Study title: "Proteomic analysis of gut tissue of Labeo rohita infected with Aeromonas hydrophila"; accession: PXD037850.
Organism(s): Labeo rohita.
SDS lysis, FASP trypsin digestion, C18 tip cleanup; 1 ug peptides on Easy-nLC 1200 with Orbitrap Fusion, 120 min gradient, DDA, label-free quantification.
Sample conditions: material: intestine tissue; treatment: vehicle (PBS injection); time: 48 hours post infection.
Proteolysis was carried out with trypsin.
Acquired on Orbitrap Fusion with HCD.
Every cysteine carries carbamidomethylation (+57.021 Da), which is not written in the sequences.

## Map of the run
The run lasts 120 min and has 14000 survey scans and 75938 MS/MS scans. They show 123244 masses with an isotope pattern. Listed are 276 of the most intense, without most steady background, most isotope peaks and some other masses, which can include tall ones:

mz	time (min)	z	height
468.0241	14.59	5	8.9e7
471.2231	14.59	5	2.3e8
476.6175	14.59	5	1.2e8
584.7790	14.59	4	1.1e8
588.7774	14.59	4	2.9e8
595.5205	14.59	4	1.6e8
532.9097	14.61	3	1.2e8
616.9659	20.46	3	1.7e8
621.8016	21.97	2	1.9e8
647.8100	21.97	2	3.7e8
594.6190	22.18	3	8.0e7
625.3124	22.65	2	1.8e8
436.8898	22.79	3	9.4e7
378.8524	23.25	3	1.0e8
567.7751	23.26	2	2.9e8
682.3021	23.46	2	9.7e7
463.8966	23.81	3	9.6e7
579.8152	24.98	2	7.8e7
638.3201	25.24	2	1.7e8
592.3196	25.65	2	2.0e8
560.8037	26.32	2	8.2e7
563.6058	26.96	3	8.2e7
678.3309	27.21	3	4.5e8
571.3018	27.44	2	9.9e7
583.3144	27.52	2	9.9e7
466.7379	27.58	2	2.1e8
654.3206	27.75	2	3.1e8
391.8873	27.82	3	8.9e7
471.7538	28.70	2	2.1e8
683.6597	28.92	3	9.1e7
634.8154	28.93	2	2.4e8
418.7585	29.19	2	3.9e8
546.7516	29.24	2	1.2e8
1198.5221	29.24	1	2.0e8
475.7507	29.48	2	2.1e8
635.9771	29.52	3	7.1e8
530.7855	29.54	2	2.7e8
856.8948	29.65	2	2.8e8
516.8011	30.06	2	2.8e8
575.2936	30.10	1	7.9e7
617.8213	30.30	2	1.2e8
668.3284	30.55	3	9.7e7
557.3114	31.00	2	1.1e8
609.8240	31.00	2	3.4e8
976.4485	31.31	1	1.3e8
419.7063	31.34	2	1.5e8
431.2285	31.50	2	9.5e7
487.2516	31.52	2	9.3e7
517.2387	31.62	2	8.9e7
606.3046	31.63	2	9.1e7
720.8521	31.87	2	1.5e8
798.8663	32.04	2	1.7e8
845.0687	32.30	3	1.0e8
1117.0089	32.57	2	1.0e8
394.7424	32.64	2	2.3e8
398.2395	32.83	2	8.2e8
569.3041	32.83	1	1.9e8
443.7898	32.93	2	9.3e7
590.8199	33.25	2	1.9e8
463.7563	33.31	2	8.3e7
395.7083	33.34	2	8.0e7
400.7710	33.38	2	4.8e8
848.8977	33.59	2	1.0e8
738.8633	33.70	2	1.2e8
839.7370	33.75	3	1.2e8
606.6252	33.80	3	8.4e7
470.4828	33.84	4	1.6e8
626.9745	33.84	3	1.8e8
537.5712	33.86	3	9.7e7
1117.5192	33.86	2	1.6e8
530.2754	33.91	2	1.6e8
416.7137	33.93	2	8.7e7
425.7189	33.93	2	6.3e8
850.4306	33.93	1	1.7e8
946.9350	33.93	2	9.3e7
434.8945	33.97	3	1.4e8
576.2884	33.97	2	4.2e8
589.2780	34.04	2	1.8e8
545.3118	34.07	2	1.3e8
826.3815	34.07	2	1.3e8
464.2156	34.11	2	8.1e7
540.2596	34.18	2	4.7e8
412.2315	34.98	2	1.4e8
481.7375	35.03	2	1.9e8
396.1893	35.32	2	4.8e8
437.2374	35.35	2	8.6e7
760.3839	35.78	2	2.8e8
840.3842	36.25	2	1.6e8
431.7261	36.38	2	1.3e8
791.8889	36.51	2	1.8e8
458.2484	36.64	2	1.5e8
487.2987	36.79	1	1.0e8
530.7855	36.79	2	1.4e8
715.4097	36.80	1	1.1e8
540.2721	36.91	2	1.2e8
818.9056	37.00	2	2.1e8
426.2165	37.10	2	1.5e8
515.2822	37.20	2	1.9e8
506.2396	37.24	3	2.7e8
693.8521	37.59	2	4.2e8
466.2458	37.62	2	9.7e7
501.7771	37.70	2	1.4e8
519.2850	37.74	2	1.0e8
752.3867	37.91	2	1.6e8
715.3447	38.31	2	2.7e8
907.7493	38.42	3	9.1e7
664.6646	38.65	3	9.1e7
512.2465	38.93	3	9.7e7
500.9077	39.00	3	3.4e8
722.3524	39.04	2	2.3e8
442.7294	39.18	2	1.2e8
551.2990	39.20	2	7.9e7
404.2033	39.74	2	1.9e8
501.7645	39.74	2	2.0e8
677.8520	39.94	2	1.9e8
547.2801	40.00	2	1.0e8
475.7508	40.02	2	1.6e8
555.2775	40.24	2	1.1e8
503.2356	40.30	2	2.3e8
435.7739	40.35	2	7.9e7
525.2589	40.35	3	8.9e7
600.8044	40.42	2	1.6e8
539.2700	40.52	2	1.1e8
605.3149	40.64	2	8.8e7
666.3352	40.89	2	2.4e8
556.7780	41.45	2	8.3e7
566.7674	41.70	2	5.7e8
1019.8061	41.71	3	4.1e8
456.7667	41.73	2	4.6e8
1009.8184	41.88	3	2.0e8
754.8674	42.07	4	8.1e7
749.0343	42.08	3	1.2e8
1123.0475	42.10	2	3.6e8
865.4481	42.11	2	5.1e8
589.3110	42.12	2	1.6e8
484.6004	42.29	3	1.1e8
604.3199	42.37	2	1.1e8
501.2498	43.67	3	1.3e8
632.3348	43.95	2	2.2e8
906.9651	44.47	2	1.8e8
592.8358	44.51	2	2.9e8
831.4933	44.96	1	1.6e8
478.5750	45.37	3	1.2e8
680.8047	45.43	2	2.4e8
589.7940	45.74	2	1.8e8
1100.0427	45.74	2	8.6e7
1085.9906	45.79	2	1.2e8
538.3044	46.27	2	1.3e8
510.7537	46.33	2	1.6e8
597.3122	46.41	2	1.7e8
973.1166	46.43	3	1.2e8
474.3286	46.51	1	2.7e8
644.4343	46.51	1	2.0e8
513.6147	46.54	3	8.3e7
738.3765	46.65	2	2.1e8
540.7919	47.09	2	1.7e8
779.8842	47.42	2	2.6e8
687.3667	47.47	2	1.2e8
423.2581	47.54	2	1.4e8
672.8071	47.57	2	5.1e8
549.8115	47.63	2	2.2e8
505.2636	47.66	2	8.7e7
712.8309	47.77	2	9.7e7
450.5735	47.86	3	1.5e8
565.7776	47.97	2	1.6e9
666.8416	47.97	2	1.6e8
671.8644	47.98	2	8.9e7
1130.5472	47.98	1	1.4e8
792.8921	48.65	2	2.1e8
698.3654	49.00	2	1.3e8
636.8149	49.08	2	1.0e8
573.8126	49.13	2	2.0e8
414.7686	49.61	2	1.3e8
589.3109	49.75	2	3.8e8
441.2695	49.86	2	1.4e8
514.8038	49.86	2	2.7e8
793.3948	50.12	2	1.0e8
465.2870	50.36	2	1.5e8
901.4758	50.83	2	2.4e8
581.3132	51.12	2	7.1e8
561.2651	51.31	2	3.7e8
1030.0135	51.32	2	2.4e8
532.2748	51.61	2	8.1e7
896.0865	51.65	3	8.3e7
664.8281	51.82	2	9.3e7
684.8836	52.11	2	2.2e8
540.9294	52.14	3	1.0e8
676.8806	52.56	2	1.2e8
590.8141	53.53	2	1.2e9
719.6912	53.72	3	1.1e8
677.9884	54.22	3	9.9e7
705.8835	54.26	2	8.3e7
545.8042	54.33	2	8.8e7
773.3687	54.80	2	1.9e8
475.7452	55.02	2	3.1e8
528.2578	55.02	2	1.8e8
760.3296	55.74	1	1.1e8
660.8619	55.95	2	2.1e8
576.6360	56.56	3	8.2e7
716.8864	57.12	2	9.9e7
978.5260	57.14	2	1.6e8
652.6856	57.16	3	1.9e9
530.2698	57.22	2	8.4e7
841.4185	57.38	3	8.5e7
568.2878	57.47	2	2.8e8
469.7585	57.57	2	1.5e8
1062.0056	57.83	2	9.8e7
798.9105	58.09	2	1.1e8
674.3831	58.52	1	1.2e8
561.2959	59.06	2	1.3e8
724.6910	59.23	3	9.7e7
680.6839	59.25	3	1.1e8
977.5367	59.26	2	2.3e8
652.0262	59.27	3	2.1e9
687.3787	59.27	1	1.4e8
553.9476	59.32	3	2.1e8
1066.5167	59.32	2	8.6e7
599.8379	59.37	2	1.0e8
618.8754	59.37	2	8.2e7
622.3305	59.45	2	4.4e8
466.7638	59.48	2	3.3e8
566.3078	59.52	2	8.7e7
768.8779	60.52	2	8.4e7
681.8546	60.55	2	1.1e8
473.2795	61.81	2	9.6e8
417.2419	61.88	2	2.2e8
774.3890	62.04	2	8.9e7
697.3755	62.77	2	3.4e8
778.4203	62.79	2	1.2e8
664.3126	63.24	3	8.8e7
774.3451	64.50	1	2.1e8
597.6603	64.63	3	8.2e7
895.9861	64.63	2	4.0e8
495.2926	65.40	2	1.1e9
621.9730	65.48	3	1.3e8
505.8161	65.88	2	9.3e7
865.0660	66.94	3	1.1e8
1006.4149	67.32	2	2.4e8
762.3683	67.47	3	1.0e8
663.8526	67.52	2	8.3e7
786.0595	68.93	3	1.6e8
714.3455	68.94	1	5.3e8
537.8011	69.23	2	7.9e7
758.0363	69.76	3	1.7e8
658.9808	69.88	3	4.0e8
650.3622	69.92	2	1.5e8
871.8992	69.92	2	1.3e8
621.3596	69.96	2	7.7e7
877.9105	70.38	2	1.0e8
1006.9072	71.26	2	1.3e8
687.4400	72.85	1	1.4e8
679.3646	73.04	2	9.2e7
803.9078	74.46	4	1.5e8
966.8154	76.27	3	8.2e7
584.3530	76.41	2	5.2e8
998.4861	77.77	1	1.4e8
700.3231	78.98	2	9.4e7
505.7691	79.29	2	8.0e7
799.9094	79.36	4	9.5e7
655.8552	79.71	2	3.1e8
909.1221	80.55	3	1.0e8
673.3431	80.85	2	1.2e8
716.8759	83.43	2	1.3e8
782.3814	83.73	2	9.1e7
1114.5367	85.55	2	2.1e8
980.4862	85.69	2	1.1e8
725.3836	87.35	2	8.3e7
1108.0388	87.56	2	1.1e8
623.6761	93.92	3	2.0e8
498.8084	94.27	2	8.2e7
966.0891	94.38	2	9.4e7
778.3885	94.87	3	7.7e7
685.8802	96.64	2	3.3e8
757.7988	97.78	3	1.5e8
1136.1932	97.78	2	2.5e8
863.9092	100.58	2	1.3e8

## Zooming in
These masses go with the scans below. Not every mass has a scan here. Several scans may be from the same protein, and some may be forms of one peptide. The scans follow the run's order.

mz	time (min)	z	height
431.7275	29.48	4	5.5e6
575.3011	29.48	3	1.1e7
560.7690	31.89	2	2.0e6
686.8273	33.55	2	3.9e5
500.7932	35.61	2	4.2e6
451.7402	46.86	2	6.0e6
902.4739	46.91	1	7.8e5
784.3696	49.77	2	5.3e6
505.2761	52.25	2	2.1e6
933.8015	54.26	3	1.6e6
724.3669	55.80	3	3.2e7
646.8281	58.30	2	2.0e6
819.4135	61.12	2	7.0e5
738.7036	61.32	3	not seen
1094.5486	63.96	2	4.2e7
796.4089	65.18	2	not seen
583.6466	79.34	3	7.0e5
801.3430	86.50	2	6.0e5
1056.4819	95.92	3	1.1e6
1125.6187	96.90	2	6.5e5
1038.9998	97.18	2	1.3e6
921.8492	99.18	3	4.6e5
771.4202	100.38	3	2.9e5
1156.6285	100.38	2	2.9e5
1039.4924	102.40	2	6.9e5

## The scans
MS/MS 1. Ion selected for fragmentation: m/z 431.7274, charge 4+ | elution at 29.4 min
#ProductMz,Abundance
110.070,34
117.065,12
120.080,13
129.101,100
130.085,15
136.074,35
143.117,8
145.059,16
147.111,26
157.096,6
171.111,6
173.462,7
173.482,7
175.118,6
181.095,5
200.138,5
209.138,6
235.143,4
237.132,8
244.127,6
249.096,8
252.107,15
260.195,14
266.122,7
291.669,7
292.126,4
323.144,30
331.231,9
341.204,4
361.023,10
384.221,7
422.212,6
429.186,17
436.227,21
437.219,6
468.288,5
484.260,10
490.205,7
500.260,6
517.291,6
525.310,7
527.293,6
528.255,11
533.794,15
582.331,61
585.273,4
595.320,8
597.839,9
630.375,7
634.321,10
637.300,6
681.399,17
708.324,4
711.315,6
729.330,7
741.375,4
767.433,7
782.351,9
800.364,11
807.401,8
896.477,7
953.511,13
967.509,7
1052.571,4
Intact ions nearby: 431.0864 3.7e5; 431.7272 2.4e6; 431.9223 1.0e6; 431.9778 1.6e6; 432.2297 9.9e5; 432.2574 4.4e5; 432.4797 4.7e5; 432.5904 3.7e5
Labelled peaks:
* 147.111 = y1 +K
* 260.195 = y2 +I
* 331.231 = y3 +A
* 468.288 = y4 +H
* 525.310 = y5 +G
* 582.331 = y6 +G
* 291.669 = y6 2+
* 681.399 = y7 +V
* 341.204 = y7 2+
* 953.511 = y11
* 1052.571 = y12 +V
* 595.320 = y13 2+ +H
* 145.059 = b2 +SG
* 244.127 = b3 +V
* 129.101 = y1-H2O
* 130.085 = y1-NH3
* 117.065 = a2
* 252.107 = int. GGH
* 266.122 = int. GHA
* 323.144 = int. GGHA
* 422.212 = int. QHVG
* 429.186 = int. YQH
* 528.255 = int. VYQH
* 110.070 = immonium H
* 136.074 = immonium Y
Candidate peptides:
1) SGVYQHVGGSAVGGHAIK	confident, 99%

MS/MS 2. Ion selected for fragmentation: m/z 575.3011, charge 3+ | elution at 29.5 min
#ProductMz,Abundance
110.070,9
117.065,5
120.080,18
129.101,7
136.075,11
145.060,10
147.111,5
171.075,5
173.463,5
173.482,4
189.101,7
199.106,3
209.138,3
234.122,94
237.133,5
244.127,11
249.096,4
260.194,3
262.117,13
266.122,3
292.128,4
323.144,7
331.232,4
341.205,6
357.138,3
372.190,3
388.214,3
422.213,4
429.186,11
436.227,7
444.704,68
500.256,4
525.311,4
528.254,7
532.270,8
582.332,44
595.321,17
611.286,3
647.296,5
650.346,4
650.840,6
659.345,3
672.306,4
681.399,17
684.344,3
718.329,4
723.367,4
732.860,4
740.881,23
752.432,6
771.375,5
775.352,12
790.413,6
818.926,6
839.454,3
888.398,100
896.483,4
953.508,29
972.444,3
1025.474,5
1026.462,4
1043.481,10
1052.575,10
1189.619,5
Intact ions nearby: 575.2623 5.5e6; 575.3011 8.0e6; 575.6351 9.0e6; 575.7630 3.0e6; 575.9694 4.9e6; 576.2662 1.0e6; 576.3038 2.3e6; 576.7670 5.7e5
Same neutral mass as scan 1, at another charge and at about the same time. The peaks in common include that scan's y3, y5, y6, y7, y7 2+, y11, y12 and y13 2+.
Labelled peaks:
* 147.111 = y1 +K
* 260.194 = y2 +I
* 331.232 = y3 +A
* 525.311 = y5 +GH
* 582.332 = y6 +G
* 681.399 = y7 +V
* 341.205 = y7 2+
* 752.432 = y8 +A
* 896.483 = y10 +GS
* 953.508 = y11 +G
* 1052.575 = y12 +V
* 595.321 = y13 2+ +H
* 659.345 = y14 2+ +Q
* 740.881 = y15 2+ +Y
* 790.413 = y16 2+ +V
* 818.926 = y17 2+ +G
* 145.060 = b2 +SG
* 244.127 = b3 +V
* 672.306 = b6 +YQH
* 771.375 = b7 +V
* 972.444 = b10 +GGS
* 1043.481 = b11 +A
* 129.101 = y1-H2O
* 650.346 = y14-H2O 2+
* 650.840 = y14-NH3 2+
* 1025.474 = b11-H2O
* 1026.462 = b11-NH3
* 117.065 = a2
* 266.122 = int. GHA
* 323.144 = int. GGHA
* 422.213 = int. QHVG
* 429.186 = int. YQH
* 528.254 = int. VYQH
* 110.070 = immonium H
* 136.075 = immonium Y
Candidate peptides:
1) SGVYQHVGGSAVGGHAIK	confident, 99%

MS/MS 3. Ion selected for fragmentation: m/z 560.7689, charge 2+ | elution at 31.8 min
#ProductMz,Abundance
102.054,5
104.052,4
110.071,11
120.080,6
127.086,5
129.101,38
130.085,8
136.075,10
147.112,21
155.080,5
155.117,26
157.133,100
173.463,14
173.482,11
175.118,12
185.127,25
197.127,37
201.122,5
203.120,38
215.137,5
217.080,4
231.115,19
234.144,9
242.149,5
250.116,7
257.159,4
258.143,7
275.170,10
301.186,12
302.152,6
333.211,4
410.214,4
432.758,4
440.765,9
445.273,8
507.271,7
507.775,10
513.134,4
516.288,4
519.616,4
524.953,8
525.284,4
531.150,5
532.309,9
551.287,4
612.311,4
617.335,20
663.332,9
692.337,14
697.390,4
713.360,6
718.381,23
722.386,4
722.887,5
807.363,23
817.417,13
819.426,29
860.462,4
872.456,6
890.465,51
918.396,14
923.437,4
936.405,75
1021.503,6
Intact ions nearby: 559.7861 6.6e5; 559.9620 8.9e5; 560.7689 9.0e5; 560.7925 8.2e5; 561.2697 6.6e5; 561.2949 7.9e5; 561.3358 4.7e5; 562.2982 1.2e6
Labelled peaks:
* 147.112 = y1 +K
* 275.170 = y2 +Q
* 445.273 = y4 +GL
* 532.309 = y5 +S
* 692.337 = y6 +C
* 807.363 = y7 +D
* 936.405 = y8 +E
* 185.127 = b2 +AI
* 129.101 = y1-H2O
* 130.085 = y1-NH3
* 257.159 = y2-H2O
* 258.143 = y2-NH3
* 918.396 = y8-H2O
* 157.133 = a2
* 102.054 = immonium E
Candidate peptides:
1) AIEDCSGLQK	confident, 99%

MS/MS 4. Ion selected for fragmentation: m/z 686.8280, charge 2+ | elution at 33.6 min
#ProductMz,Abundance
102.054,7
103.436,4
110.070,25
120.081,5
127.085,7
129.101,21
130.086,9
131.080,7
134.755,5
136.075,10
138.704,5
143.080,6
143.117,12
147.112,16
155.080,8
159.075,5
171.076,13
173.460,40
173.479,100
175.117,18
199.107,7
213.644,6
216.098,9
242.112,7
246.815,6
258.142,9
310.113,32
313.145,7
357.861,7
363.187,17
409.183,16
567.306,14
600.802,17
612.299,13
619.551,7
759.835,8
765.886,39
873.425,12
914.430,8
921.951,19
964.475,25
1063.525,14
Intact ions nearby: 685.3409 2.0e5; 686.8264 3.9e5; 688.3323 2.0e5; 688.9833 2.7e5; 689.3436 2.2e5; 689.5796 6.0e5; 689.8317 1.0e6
Labelled peaks:
* 147.112 = y1 +K
* 363.187 = y3 +SE
* 964.475 = y9
* 1063.525 = y10 +V
* 600.802 = y11 2+ +H
* 310.113 = b3 +DGH
* 409.183 = b4 +V
* 129.101 = y1-H2O
* 130.086 = y1-NH3
* 258.142 = y2-H2O
* 216.098 = int. GGT
* 102.054 = immonium E
* 110.070 = immonium H
Candidate peptides:
1) DGHVCGGTIISEK	likely, 80%

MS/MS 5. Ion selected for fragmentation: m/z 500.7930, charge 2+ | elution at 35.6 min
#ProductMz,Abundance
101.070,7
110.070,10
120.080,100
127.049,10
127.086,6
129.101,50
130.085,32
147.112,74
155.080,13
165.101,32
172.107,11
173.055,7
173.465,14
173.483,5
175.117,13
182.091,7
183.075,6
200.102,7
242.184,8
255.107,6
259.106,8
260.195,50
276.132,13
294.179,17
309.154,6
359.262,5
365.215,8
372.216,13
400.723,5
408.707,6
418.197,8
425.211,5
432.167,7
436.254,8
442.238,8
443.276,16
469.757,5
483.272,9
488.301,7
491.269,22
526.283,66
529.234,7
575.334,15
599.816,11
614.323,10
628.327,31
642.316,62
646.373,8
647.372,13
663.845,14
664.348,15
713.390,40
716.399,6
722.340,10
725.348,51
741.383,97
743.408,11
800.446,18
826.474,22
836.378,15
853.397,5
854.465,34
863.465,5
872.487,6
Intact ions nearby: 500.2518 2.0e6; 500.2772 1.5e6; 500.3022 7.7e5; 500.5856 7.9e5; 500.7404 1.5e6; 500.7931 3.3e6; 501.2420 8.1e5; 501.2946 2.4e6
Labelled peaks:
* 147.112 = y1 +K
* 260.195 = y2 +L
* 359.262 = y3 +V
* 443.276 = y8 2+
* 529.234 = b5
* 642.316 = b6 +L
* 741.383 = b7 +V
* 854.465 = b8 +L
* 129.101 = y1-H2O
* 130.085 = y1-NH3
* 242.184 = y2-H2O
* 255.107 = b2-NH3
* 614.323 = a6
* 713.390 = a7
* 826.474 = a8
Candidate peptides:
1) DRAEGLVLK	confident, 99%
Another precursor seems to contribute: QAGPASVELK, charge 2, m/z 500.28; its peaks: b2 200.102, b5 425.211, y4 488.301, y5 575.334, y6 646.373, y8 800.446

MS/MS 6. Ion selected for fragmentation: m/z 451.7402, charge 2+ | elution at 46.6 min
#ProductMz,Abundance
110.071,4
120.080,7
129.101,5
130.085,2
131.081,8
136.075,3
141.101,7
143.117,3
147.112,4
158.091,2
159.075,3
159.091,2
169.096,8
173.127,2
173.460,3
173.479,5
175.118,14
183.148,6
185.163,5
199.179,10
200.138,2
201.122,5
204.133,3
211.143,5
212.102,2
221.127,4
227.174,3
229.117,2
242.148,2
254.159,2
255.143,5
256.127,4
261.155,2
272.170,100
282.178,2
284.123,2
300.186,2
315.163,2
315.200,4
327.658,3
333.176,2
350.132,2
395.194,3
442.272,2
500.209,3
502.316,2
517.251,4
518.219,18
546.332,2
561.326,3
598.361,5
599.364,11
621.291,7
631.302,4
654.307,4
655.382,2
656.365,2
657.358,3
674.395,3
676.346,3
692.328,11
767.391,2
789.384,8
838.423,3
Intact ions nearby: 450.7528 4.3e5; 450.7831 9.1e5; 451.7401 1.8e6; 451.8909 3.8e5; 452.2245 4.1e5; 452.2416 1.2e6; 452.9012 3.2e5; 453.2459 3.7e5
Labelled peaks:
* 175.118 = y1 +R
* 272.170 = y2 +P
* 621.291 = y5 +SFD
* 692.328 = y6 +A
* 789.384 = y7 +P
* 395.194 = y7 2+
* 211.143 = b2 +LP
* 282.178 = b3 +A
* 631.302 = b6 +SFD
* 158.091 = y1-NH3
* 254.159 = y2-H2O
* 255.143 = y2-NH3
* 183.148 = a2
* 131.081 = int. AS-CO
* 141.101 = int. PA-CO
* 159.075 = int. AS
* 169.096 = int. PA
* 256.127 = int. PAS
* 350.132 = int. SFD
* 518.219 = int. PASFD
* 120.080 = immonium F
Candidate peptides:
1) LPASFDPR	confident, 99%

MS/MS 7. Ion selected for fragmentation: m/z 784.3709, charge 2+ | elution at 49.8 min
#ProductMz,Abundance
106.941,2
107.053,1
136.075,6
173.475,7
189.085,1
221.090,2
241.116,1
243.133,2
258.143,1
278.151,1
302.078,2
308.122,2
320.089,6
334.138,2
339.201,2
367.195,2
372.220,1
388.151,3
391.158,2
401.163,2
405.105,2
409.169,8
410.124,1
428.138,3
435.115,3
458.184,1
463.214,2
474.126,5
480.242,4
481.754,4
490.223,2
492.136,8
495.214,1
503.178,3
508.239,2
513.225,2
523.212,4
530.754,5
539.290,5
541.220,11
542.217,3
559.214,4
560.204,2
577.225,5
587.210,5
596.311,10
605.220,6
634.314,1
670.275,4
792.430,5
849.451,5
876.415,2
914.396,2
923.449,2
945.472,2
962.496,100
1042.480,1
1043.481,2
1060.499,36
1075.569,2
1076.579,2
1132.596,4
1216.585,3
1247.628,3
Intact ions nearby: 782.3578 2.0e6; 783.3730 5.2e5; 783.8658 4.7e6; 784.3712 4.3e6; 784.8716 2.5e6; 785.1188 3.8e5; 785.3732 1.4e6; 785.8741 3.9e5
Labelled peaks:
* 278.151 = y2 +MK
* 634.314 = y5 +QDI
* 876.415 = y7 +NQ
* 1060.499 = y9 +PS
* 530.754 = y9 2+
* 1216.585 = y11 +GV
* 189.085 = b2 +TS
* 409.169 = b4 +YG
* 508.239 = b5 +V
* 1042.480 = y9-H2O
* 1043.481 = y9-NH3
* 334.138 = b3-H2O
* 391.158 = b4-H2O
* 490.223 = b5-H2O
* 480.242 = a5
* 308.122 = int. SYG
* 670.275 = int. PSNQQD
* 136.075 = immonium Y
Candidate peptides:
1) TSYGVPSNQQDIMK	probable, 90%

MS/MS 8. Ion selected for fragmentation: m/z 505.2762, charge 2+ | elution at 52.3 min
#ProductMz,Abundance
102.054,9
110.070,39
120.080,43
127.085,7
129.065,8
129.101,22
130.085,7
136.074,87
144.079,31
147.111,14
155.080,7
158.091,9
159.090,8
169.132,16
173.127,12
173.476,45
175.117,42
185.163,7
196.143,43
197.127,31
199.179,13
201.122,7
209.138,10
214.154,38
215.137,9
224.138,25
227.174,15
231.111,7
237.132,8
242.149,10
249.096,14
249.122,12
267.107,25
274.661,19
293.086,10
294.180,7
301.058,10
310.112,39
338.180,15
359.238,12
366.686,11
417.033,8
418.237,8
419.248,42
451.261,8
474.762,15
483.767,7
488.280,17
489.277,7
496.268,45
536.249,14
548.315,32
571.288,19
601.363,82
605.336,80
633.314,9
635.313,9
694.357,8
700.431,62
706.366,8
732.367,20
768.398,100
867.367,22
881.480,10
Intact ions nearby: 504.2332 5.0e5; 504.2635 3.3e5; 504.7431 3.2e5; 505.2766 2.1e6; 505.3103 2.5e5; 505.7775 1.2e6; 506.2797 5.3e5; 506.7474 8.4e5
Labelled peaks:
* 175.117 = y1 +R
* 338.180 = y2 +Y
* 451.261 = y3 +L
* 548.315 = y4 +P
* 274.661 = y4 2+
* 605.336 = y5 +G
* 768.398 = y6 +Y
* 881.480 = y7 +L
* 242.149 = b2 +QL
* 158.091 = y1-NH3
* 224.138 = b2-H2O
* 214.154 = a2
* 496.268 = p-H2O 2+
* 136.074 = immonium Y
Candidate peptides:
1) QLYGPLYR	confident, 99%

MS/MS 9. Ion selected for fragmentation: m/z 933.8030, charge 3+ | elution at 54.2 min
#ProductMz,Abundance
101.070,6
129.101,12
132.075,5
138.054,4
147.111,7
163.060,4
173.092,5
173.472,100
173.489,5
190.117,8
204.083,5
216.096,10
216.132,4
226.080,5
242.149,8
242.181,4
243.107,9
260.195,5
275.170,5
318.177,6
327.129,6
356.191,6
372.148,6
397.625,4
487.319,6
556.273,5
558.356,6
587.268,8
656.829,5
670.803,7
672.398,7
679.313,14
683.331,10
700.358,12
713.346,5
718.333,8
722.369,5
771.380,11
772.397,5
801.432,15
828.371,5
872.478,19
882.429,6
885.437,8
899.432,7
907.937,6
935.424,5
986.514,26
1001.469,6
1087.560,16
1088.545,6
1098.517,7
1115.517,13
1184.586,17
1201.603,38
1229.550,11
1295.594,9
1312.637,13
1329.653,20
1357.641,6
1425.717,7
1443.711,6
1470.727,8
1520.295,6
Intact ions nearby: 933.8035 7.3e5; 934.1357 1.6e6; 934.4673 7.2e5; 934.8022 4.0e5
Labelled peaks:
* 147.111 = y1 +K
* 260.195 = y2 +I
* 487.319 = y4 +NL
* 558.356 = y5 +A
* 672.398 = y6 +N
* 801.432 = y7 +E
* 872.478 = y8 +A
* 986.514 = y9 +N
* 1087.560 = y10 +T
* 1201.603 = y11 +N
* 1329.653 = y12 +Q
* 216.132 = b2 +SK
* 587.268 = b5 +DQQ
* 700.358 = b6 +L
* 771.380 = b7 +A
* 885.437 = b8 +N
* 1115.517 = b10 +TE
* 1229.550 = b11 +N
* 1357.641 = b12 +Q
* 679.313 = b12 2+
* 129.101 = y1-H2O
* 242.181 = y2-H2O
* 1184.586 = y11-NH3
* 1312.637 = y12-NH3
* 656.829 = y12-NH3 2+
* 1425.717 = y13-NH3
* 683.331 = b6-NH3
* 670.803 = b12-NH3 2+
* 216.096 = int. NT
* 242.149 = int. QL
* 243.107 = int. NQ
* 356.191 = int. NQL
* 372.148 = int. DQQ
* 101.070 = immonium Q
Candidate peptides:
1) SKDQQLANTENQLQNTNAENANLIK	confident, 99%

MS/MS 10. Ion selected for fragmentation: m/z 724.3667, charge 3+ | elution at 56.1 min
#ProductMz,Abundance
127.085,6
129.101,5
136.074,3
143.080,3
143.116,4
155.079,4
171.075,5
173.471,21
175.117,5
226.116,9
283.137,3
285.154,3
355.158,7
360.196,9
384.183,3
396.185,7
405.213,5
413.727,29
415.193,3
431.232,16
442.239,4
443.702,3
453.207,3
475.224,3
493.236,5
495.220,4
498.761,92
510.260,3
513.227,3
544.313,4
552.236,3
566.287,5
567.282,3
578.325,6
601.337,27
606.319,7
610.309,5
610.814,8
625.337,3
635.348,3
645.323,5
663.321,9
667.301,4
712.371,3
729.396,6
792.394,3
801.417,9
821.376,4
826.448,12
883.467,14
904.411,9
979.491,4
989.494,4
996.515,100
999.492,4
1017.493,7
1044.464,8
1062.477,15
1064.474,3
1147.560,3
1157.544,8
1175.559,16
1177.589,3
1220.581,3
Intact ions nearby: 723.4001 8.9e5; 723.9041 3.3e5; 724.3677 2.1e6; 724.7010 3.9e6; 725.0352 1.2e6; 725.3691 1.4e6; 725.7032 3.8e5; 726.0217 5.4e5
Labelled peaks: nothing assigned
Candidate peptides: not identified

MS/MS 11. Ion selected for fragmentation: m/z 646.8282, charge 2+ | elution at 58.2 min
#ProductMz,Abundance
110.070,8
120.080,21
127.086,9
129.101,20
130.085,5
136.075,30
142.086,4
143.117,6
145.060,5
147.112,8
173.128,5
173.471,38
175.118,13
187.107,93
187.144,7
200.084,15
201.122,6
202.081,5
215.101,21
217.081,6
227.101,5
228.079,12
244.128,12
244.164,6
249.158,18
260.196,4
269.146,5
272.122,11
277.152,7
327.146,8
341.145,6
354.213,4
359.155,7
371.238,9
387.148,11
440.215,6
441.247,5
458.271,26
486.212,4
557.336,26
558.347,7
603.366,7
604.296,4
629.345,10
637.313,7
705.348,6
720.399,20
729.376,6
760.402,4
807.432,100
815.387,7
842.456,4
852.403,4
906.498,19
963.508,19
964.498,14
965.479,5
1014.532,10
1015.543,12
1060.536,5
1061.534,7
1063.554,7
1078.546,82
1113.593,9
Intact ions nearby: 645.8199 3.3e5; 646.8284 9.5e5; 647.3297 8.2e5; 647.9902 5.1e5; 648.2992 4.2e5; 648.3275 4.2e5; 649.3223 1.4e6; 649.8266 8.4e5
Labelled peaks:
* 175.118 = y1 +R
* 371.238 = y3 +PV
* 458.271 = y4 +S
* 557.336 = y5 +V
* 720.399 = y6 +Y
* 807.432 = y7 +S
* 906.498 = y8 +V
* 1078.546 = y10 +N[Deamidated]G
* 215.101 = b2 +DV
* 387.148 = b4 +N[Deamidated]G
* 486.212 = b5 +V
* 354.213 = y3-NH3
* 441.247 = y4-NH3
* 1060.536 = y10-H2O
* 187.107 = a2
* 359.155 = a4
* 244.128 = int. GVS
* 272.122 = int. VN[Deamidated]G
* 136.075 = immonium Y
Candidate peptides:
1) DVN[Deamidated]GVSYVSPVR	probable, 95%

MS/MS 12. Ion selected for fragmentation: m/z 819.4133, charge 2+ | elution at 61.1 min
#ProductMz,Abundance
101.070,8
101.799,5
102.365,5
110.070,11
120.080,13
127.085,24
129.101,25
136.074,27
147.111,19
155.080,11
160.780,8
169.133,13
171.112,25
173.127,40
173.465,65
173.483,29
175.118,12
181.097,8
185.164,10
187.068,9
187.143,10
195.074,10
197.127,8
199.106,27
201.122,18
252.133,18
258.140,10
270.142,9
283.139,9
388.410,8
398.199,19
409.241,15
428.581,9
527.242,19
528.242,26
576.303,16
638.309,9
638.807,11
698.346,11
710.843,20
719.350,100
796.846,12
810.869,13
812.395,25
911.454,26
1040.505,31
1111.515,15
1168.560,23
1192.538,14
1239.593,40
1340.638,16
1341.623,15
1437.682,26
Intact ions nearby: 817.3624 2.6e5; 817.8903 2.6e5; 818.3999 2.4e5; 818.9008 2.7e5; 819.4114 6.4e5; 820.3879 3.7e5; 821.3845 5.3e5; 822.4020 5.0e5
Labelled peaks:
* 147.111 = y1 +K
* 409.241 = y3 +YV
* 698.346 = y6 +SMA
* 812.395 = y7 +N
* 911.454 = y8 +V
* 1040.505 = y9 +E
* 1168.560 = y10 +Q
* 1239.593 = y11 +A
* 1340.638 = y12 +T
* 1437.682 = y13 +P
* 719.350 = y13 2+
* 201.122 = b2 +SI
* 129.101 = y1-H2O
* 710.843 = y13-NH3 2+
* 173.127 = a2
* 171.112 = int. PT-CO
* 181.097 = int. PT-H2O
* 199.106 = int. PT
* 252.133 = int. PTA-H2O
* 270.142 = int. PTA
* 398.199 = int. PTAQ
* 527.242 = int. PTAQE
* 101.070 = immonium Q
* 136.074 = immonium Y
Candidate peptides:
1) SIPTAQEVNSMAYVK	confident, 99%

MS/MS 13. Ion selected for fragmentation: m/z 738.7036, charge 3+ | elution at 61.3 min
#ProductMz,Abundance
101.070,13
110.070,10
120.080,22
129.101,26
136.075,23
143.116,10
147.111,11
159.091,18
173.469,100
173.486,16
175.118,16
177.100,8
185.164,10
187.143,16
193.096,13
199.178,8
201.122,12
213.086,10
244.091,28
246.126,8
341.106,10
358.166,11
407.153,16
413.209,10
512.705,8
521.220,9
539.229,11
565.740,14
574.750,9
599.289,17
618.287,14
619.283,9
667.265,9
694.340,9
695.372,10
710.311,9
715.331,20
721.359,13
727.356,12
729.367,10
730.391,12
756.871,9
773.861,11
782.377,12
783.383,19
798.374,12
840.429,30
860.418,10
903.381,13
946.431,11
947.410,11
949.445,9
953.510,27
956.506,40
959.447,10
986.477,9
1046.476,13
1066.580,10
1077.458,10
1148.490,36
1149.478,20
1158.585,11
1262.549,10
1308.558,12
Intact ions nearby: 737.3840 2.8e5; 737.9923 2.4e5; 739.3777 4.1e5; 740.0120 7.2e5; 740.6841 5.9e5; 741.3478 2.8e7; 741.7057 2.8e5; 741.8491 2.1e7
Labelled peaks:
* 147.111 = y1 +K
* 413.209 = y3 +HE
* 599.289 = y4 +W
* 727.356 = y5 +Q
* 840.429 = y6 +L
* 953.510 = y7 +L
* 1066.580 = y8 +I
* 903.381 = b8
* 1077.458 = b10 +SS
* 539.229 = b10 2+
* 1148.490 = b11 +A
* 574.750 = b11 2+
* 129.101 = y1-H2O
* 710.311 = y5-NH3
* 565.740 = b11-H2O 2+
* 177.100 = a2
* 101.070 = immonium Q
* 110.070 = immonium H
* 120.080 = immonium F
* 159.091 = immonium W
Candidate peptides:
1) GFERPSDNSSAILLQWHEK	confident, 99%

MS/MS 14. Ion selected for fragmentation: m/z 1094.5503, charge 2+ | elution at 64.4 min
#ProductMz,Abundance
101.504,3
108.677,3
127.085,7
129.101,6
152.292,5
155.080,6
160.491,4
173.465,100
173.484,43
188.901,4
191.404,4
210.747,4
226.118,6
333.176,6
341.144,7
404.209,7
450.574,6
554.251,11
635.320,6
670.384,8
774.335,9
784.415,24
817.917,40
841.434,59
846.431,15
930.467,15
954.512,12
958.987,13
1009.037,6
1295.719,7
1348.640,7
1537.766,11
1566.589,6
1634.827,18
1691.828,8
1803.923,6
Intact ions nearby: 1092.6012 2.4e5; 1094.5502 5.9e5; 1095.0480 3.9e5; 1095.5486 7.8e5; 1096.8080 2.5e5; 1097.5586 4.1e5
Labelled peaks: nothing assigned
Candidate peptides: none found

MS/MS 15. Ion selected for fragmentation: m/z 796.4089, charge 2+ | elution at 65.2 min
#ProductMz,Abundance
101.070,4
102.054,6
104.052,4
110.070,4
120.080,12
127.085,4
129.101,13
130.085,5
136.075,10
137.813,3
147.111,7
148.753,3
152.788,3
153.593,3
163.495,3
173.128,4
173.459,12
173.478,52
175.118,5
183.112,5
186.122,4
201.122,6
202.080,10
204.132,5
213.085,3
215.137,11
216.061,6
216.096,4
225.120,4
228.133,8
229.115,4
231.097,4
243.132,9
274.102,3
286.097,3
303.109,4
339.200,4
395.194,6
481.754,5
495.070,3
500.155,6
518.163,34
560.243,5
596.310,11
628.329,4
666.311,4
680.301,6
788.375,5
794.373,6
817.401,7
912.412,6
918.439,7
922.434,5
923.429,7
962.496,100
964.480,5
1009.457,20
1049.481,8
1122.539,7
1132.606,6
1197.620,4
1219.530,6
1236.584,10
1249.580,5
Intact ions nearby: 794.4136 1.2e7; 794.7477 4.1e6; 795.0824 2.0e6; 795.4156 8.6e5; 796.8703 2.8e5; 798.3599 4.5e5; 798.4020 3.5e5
Labelled peaks:
* 175.118 = y1 +R
* 666.311 = y5
* 794.373 = y6 +Q
* 922.434 = y7 +Q
* 1009.457 = y8 +S
* 1122.539 = y9 +L
* 1236.584 = y10 +N
* 243.132 = b2 +EL
* 225.120 = b2-H2O
* 102.054 = a1
* 215.137 = a2
* 101.070 = immonium Q
* 136.075 = immonium Y
Candidate peptides:
1) ELLNLSQQDYVNR	confident, 99%

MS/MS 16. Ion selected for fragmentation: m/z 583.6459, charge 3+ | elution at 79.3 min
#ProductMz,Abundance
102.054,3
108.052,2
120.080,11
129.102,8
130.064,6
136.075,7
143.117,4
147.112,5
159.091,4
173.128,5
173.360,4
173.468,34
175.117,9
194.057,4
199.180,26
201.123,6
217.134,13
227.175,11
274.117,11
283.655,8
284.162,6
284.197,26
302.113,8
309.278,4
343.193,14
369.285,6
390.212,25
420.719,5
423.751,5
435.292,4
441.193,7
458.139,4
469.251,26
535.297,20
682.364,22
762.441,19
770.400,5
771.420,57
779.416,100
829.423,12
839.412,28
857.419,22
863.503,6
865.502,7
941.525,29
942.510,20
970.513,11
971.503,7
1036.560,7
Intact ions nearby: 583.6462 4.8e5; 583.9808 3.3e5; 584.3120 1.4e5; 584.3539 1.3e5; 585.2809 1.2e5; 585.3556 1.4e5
Labelled peaks:
* 175.117 = y1 +R
* 535.297 = y5
* 682.364 = y6 +F
* 779.416 = y7 +P
* 390.212 = y7 2+
* 1036.560 = y10 +GSI
* 469.251 = b4
* 283.655 = b5 2+ +P
* 770.400 = b7 +FG
* 857.419 = b8 +S
* 970.513 = b9 +I
* 839.412 = b8-H2O
* 942.510 = a9
* 173.128 = int. SI-CO
* 201.123 = int. SI
* 120.080 = immonium F
Candidate peptides:
1) TRPNPFGSIPFGFGVR	confident, 99%

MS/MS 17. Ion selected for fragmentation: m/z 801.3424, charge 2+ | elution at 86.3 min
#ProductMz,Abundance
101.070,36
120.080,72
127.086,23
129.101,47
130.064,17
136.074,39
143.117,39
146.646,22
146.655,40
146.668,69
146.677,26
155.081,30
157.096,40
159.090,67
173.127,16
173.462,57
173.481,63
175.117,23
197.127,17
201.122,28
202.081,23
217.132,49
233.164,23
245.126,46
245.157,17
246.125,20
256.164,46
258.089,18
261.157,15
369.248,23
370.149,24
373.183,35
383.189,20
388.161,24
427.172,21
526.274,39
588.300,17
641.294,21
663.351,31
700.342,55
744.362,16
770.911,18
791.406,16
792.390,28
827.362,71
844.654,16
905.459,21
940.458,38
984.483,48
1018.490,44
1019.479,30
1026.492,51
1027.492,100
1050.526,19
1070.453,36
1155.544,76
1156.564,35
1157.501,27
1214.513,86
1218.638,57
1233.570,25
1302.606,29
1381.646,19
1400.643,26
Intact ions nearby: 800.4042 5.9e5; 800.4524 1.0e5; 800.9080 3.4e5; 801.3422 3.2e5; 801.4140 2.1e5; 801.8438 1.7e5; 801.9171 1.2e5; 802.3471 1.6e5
Labelled peaks:
* 175.117 = y1 +R
* 526.274 = y4 +GFF
* 641.294 = y5 +N[Deamidated]
* 827.362 = y7 +GE
* 1070.453 = y9 +GW
* 1157.501 = y10 +S
* 1214.513 = y11 +G
* 202.081 = b2 +NS
* 388.161 = b3 +W
* 370.149 = b3-H2O
* 427.172 = b4-H2O
* 120.080 = immonium F
* 159.090 = immonium W
Candidate peptides:
1) NSWGSGWGEN[Deamidated]GFFR	confident, 99%

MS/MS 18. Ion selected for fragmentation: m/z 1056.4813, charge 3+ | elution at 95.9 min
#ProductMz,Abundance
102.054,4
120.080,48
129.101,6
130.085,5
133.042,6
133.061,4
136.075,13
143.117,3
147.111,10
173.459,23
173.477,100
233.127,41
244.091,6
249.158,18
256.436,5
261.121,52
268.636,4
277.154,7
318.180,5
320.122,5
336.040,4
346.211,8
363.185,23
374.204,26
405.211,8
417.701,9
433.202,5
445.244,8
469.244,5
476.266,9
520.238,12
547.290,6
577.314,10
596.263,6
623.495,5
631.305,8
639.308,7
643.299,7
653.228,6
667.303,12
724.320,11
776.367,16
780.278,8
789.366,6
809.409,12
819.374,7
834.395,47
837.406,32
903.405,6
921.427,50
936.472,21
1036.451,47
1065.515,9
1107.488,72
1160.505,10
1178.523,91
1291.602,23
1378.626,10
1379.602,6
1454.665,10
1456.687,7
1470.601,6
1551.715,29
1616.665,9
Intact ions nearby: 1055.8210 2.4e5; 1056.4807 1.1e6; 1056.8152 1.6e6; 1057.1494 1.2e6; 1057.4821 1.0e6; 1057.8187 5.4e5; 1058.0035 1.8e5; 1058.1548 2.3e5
Labelled peaks:
* 147.111 = y1 +K
* 363.185 = y3 +SE
* 476.266 = y4 +L
* 577.314 = y5 +T
* 834.395 = y7 +PC
* 417.701 = y7 2+
* 921.427 = y8 +S
* 1036.451 = y9 +D
* 1107.488 = y10 +A
* 1178.523 = y11 +A
* 1291.602 = y12 +I
* 1454.665 = y13 +Y
* 1551.715 = y14 +P
* 776.367 = y14 2+
* 277.154 = b2 +YI
* 405.211 = b3 +Q
* 520.238 = b4 +D
* 667.303 = b5 +F
* 724.320 = b6 +G
* 837.406 = b7 +I
* 936.472 = b8 +V
* 1065.515 = b9 +E
* 1616.665 = b13
* 129.101 = y1-H2O
* 130.085 = y1-NH3
* 1160.505 = y11-H2O
* 249.158 = a2
* 639.308 = a5
* 809.409 = a7
* 233.127 = int. PY-CO
* 244.091 = int. QD
* 261.121 = int. PY
* 318.180 = int. FGI
* 320.122 = int. DFG
* 374.204 = int. PYI
* 433.202 = int. DFGI
* 445.244 = int. PYIA
* 631.305 = int. PYIAAD
* 102.054 = immonium E
* 120.080 = immonium F
* 133.042 = immonium C(cam)
* 136.075 = immonium Y
Candidate peptides:
1) YIQDFGIVEEDCFPYIAADSPCTLSEK	confident, 99%

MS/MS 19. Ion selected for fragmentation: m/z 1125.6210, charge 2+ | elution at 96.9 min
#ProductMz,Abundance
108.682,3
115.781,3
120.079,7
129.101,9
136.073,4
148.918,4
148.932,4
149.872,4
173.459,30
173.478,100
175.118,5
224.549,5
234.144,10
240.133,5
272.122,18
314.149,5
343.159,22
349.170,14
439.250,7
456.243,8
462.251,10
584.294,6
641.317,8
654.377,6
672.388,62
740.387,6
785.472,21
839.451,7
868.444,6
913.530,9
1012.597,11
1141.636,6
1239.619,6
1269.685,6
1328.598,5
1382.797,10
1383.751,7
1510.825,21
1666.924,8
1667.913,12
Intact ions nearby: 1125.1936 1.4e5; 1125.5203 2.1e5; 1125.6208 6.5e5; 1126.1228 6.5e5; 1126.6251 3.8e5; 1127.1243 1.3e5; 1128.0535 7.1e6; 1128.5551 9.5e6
Labelled peaks:
* 234.144 = y2 +SK
* 349.170 = y3 +D
* 462.251 = y4 +I
* 672.388 = y6 +PI
* 785.472 = y7 +L
* 913.530 = y8 +Q
* 1012.597 = y9 +V
* 1141.636 = y10 +E
* 1269.685 = y11 +Q
* 1382.797 = y12 +L
* 1510.825 = y14 +GA
* 1666.924 = y16 +GV
* 272.122 = b3 +DGV
* 343.159 = b4 +A
* 456.243 = b5 +L
* 584.294 = b6 +Q
* 641.317 = b7 +G
* 740.387 = b8 +V
* 868.444 = b10 +GA
* 129.101 = y1-H2O
* 654.377 = y6-H2O
* 439.250 = int. PIID
* 1667.913 = y16 M+1
Candidate peptides:
1) DGVALQGVGALQEVQLPIIDSK	confident, 99%

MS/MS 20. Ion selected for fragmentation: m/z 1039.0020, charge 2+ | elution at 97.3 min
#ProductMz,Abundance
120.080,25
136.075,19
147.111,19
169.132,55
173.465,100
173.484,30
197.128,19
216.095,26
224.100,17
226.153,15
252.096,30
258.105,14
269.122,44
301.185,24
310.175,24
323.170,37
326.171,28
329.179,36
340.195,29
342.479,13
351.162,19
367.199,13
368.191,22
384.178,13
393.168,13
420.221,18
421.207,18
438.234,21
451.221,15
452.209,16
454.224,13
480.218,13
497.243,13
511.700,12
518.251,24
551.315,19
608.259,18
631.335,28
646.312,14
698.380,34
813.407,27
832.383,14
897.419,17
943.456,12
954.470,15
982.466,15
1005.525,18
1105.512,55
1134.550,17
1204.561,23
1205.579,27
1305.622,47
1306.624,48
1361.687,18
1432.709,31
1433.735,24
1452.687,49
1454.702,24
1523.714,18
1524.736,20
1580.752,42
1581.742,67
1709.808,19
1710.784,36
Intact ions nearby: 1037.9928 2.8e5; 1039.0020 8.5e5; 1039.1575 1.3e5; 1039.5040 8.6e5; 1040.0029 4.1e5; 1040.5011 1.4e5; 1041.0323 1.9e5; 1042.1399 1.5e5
Labelled peaks:
* 147.111 = y1 +K
* 310.175 = y2 +Y
* 438.234 = y3 +Q
* 551.315 = y4 +L
* 698.380 = y5 +F
* 813.407 = y6 +D
* 1105.512 = y8 +YE
* 1204.561 = y9 +V
* 1305.622 = y10 +T
* 1452.687 = y11 +F
* 1523.714 = y12 +A
* 1580.752 = y13 +G
* 1709.808 = y14 +E
* 269.122 = b3 +NGP
* 368.191 = b4 +V
* 420.221 = y3-H2O
* 421.207 = y3-NH3
* 252.096 = b3-NH3
* 351.162 = b4-NH3
* 608.259 = b7-NH3
* 954.470 = b10-H2O
* 340.195 = a4
* 258.105 = int. EGA
* 326.171 = int. PVE
* 454.224 = int. PVEGA
* 120.080 = immonium F
* 136.075 = immonium Y
* 1306.624 = y10 M+1
* 1581.742 = y13 M+1
Candidate peptides:
1) NGPVEGAFTVYEDFLQYK	confident, 99%

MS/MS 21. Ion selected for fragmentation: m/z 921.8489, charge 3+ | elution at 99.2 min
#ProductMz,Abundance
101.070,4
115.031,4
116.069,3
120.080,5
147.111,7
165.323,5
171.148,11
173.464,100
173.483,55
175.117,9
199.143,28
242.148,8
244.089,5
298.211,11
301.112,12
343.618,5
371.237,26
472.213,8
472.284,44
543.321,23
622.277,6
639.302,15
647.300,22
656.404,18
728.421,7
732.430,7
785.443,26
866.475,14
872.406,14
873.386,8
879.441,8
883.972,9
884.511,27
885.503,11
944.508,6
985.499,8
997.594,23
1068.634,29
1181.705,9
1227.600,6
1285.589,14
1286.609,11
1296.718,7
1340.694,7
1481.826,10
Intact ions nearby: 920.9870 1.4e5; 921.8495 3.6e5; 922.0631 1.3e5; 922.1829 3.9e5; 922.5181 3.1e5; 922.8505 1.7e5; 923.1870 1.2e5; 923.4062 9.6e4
Labelled peaks:
* 175.117 = y1 +R
* 371.237 = y3 +PV
* 472.284 = y4 +T
* 543.321 = y5 +A
* 656.404 = y6 +L
* 785.443 = y7 +E
* 884.511 = y8 +V
* 997.594 = y9 +L
* 1068.634 = y10 +A
* 1181.705 = y11 +I
* 1481.826 = y14 +GQD
* 199.143 = b2 +VV
* 298.211 = b3 +V
* 728.421 = b7
* 944.508 = b9 +TD
* 171.148 = a2
* 242.148 = int. QL
* 244.089 = int. QD
* 301.112 = int. GQD
* 639.302 = int. PQLGQD
* 647.300 = int. PLGYTD
* 101.070 = immonium Q
Candidate peptides:
1) VVVPLGYTDPQLGQDIALVELATPVR	confident, 99%

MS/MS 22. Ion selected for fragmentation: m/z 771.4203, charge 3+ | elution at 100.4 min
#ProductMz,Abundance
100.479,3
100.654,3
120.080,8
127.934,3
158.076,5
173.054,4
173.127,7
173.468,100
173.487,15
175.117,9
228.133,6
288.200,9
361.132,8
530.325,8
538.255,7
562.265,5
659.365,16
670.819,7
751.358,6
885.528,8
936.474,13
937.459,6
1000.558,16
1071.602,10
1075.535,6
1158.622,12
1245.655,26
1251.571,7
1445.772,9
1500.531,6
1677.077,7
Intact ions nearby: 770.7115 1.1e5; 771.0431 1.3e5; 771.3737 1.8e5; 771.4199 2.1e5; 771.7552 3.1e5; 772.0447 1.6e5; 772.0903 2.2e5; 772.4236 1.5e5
Labelled peaks:
* 175.117 = y1 +R
* 288.200 = y2 +L
* 530.325 = y4 +EL
* 659.365 = y5 +E
* 885.528 = y7 +LL
* 1000.558 = y8 +D
* 1071.602 = y9 +A
* 1158.622 = y10 +S
* 1245.655 = y11 +S
* 1445.772 = y13 +SI
* 751.358 = b8-NH3
* 936.474 = b10-H2O
* 937.459 = b10-NH3
* 228.133 = int. NI
* 361.132 = int. SSAD
Candidate peptides:
1) VNAGNIQAVSISSADLLEELLR	probable, 90%

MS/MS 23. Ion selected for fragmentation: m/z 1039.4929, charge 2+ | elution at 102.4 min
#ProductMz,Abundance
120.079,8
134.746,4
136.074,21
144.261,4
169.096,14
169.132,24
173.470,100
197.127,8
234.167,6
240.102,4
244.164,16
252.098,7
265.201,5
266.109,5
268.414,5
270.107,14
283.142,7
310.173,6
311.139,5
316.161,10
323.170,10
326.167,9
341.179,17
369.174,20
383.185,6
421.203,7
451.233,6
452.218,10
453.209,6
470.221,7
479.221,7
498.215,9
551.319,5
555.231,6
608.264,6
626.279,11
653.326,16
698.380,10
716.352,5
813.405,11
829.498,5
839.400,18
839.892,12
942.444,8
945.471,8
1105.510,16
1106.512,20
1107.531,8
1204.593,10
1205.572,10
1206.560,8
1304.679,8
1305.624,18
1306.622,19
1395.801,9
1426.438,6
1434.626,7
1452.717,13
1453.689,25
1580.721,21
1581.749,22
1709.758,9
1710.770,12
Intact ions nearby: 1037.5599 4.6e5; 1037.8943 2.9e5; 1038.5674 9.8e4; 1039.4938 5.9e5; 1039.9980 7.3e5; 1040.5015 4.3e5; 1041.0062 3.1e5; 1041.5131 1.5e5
Relative to scan 20, the neutral mass is about 0.98 Da heavier. Shared peaks include that scan's y2, y4, y5, y6, y8, y10, y11 and y13. Shifted by that mass: that scan's b3 to 270.107, b4 to 369.174.
Labelled peaks:
* 310.173 = y2 +YK
* 551.319 = y4 +LQ
* 698.380 = y5 +F
* 813.405 = y6 +D
* 942.444 = y7 +E
* 1105.510 = y8 +Y
* 1204.593 = y9 +V
* 1305.624 = y10 +T
* 653.326 = y10 2+
* 1452.717 = y11 +F
* 1580.721 = y13 +GA
* 1709.758 = y14 +E
* 270.107 = b3 +N[Deamidated]GP
* 369.174 = b4 +V
* 498.215 = b5 +E
* 555.231 = b6 +G
* 626.279 = b7 +A
* 421.203 = y3-NH3
* 252.098 = b3-H2O
* 608.264 = b7-H2O
* 341.179 = a4
* 470.221 = a5
* 326.167 = int. PVE
* 120.079 = immonium F
* 136.074 = immonium Y
* 1106.512 = y8 M+1
* 1306.622 = y10 M+1
* 1710.770 = y14 M+1
Candidate peptides:
1) N[Deamidated]GPVEGAFTVYEDFLQYK	confident, 98%

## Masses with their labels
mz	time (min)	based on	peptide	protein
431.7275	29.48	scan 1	SGVYQHVGGSAVGGHAIK	Cathepsin B (A0A498MHB7)
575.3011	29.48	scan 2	SGVYQHVGGSAVGGHAIK	Cathepsin B (A0A498MHB7)
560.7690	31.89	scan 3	AIEDCSGLQK	Myosin-2 heavy chain-like protein (A0A498NGV9)
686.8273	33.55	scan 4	DGHVCGGTIISEK (uncertain)	Prostasin (A0ABQ8M7D0), if the peptide is right
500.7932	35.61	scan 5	DRAEGLVLK	Influenza virus NS1A-binding-like protein (A0A498LLR3)
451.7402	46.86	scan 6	LPASFDPR	Cathepsin B (A0A498MHB7)
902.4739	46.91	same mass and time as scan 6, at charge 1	LPASFDPR	Cathepsin B (A0A498MHB7)
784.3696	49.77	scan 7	TSYGVPSNQQDIMK	Cathepsin B (A0A498MHB7)
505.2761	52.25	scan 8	QLYGPLYR	Mitochondrial chaperone BCS1 (A0ABQ8MD49)
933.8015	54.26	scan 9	SKDQQLANTENQLQNTNAENANLIK	Myosin-2 heavy chain-like protein (A0A498NGV9)
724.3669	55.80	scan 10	unknown	-
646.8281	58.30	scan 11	DVN[Deamidated]GVSYVSPVR	Dipeptidyl peptidase 1-like protein (A0A498N5Q8)
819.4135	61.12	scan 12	SIPTAQEVNSMAYVK	Mitochondrial chaperone BCS1 (A0ABQ8MD49)
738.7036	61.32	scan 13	GFERPSDNSSAILLQWHEK	Influenza virus NS1A-binding-like protein (A0A498LLR3)
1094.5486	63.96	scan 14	unknown	-
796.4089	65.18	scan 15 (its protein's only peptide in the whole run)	ELLNLSQQDYVNR	VPS35 endosomal protein-sorting factor-like (A0A498NRN3) (rests on one peptide)
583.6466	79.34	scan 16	TRPNPFGSIPFGFGVR	Mitochondrial chaperone BCS1 (A0ABQ8MD49)
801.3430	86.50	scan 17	NSWGSGWGEN[Deamidated]GFFR	Dipeptidyl peptidase 1-like protein (A0A498N5Q8)
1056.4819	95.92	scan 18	YIQDFGIVEEDCFPYIAADSPCTLSEK	Dipeptidyl peptidase 1-like protein (A0A498N5Q8)
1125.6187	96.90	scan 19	DGVALQGVGALQEVQLPIIDSK	Prostasin (A0ABQ8M7D0)
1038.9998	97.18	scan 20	NGPVEGAFTVYEDFLQYK	Cathepsin B (A0A498MHB7)
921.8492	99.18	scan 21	VVVPLGYTDPQLGQDIALVELATPVR	Prostasin (A0ABQ8M7D0)
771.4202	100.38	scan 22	VNAGNIQAVSISSADLLEELLR	Mitochondrial chaperone BCS1 (A0ABQ8MD49)
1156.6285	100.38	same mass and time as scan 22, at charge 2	VNAGNIQAVSISSADLLEELLR	Mitochondrial chaperone BCS1 (A0ABQ8MD49)
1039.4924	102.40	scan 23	N[Deamidated]GPVEGAFTVYEDFLQYK	Cathepsin B (A0A498MHB7)

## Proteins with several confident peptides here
- Scans 1, 2, 6, 7, 20 and 23: 4 peptides of Cathepsin B (ROHU_024770, A0A498MHB7). These scans cover residues 83-90, 231-244 and 249-284 of its 334 residues.
- Scans 3 and 9: 2 peptides of Myosin-2 heavy chain-like protein (ROHU_017371, A0A498NGV9). These scans cover residues 53-62 and 684-708 of its 1108 residues.
- Scans 5 and 13: 2 peptides of Influenza virus NS1A-binding-like protein (ROHU_035320, A0A498LLR3). These scans cover residues 36-44 and 76-94 of its 682 residues.
- Scans 8, 12, 16 and 22: 4 peptides of Mitochondrial chaperone BCS1 (H4Q32_008466, A0ABQ8MD49). These scans cover residues 1798-1813, 2056-2085 and 2336-2350 of its 2493 residues.
- Scans 11, 17 and 18: 3 peptides of Dipeptidyl peptidase 1-like protein (ROHU_006213, A0A498N5Q8). These scans cover residues 13-24, 83-109 and 200-213 of its 236 residues.
- Scans 19 and 21: 2 peptides of Prostasin (H4Q32_016927, A0ABQ8M7D0). These scans cover residues 110-135 and 168-189 of its 308 residues. Scan 4 may belong here too.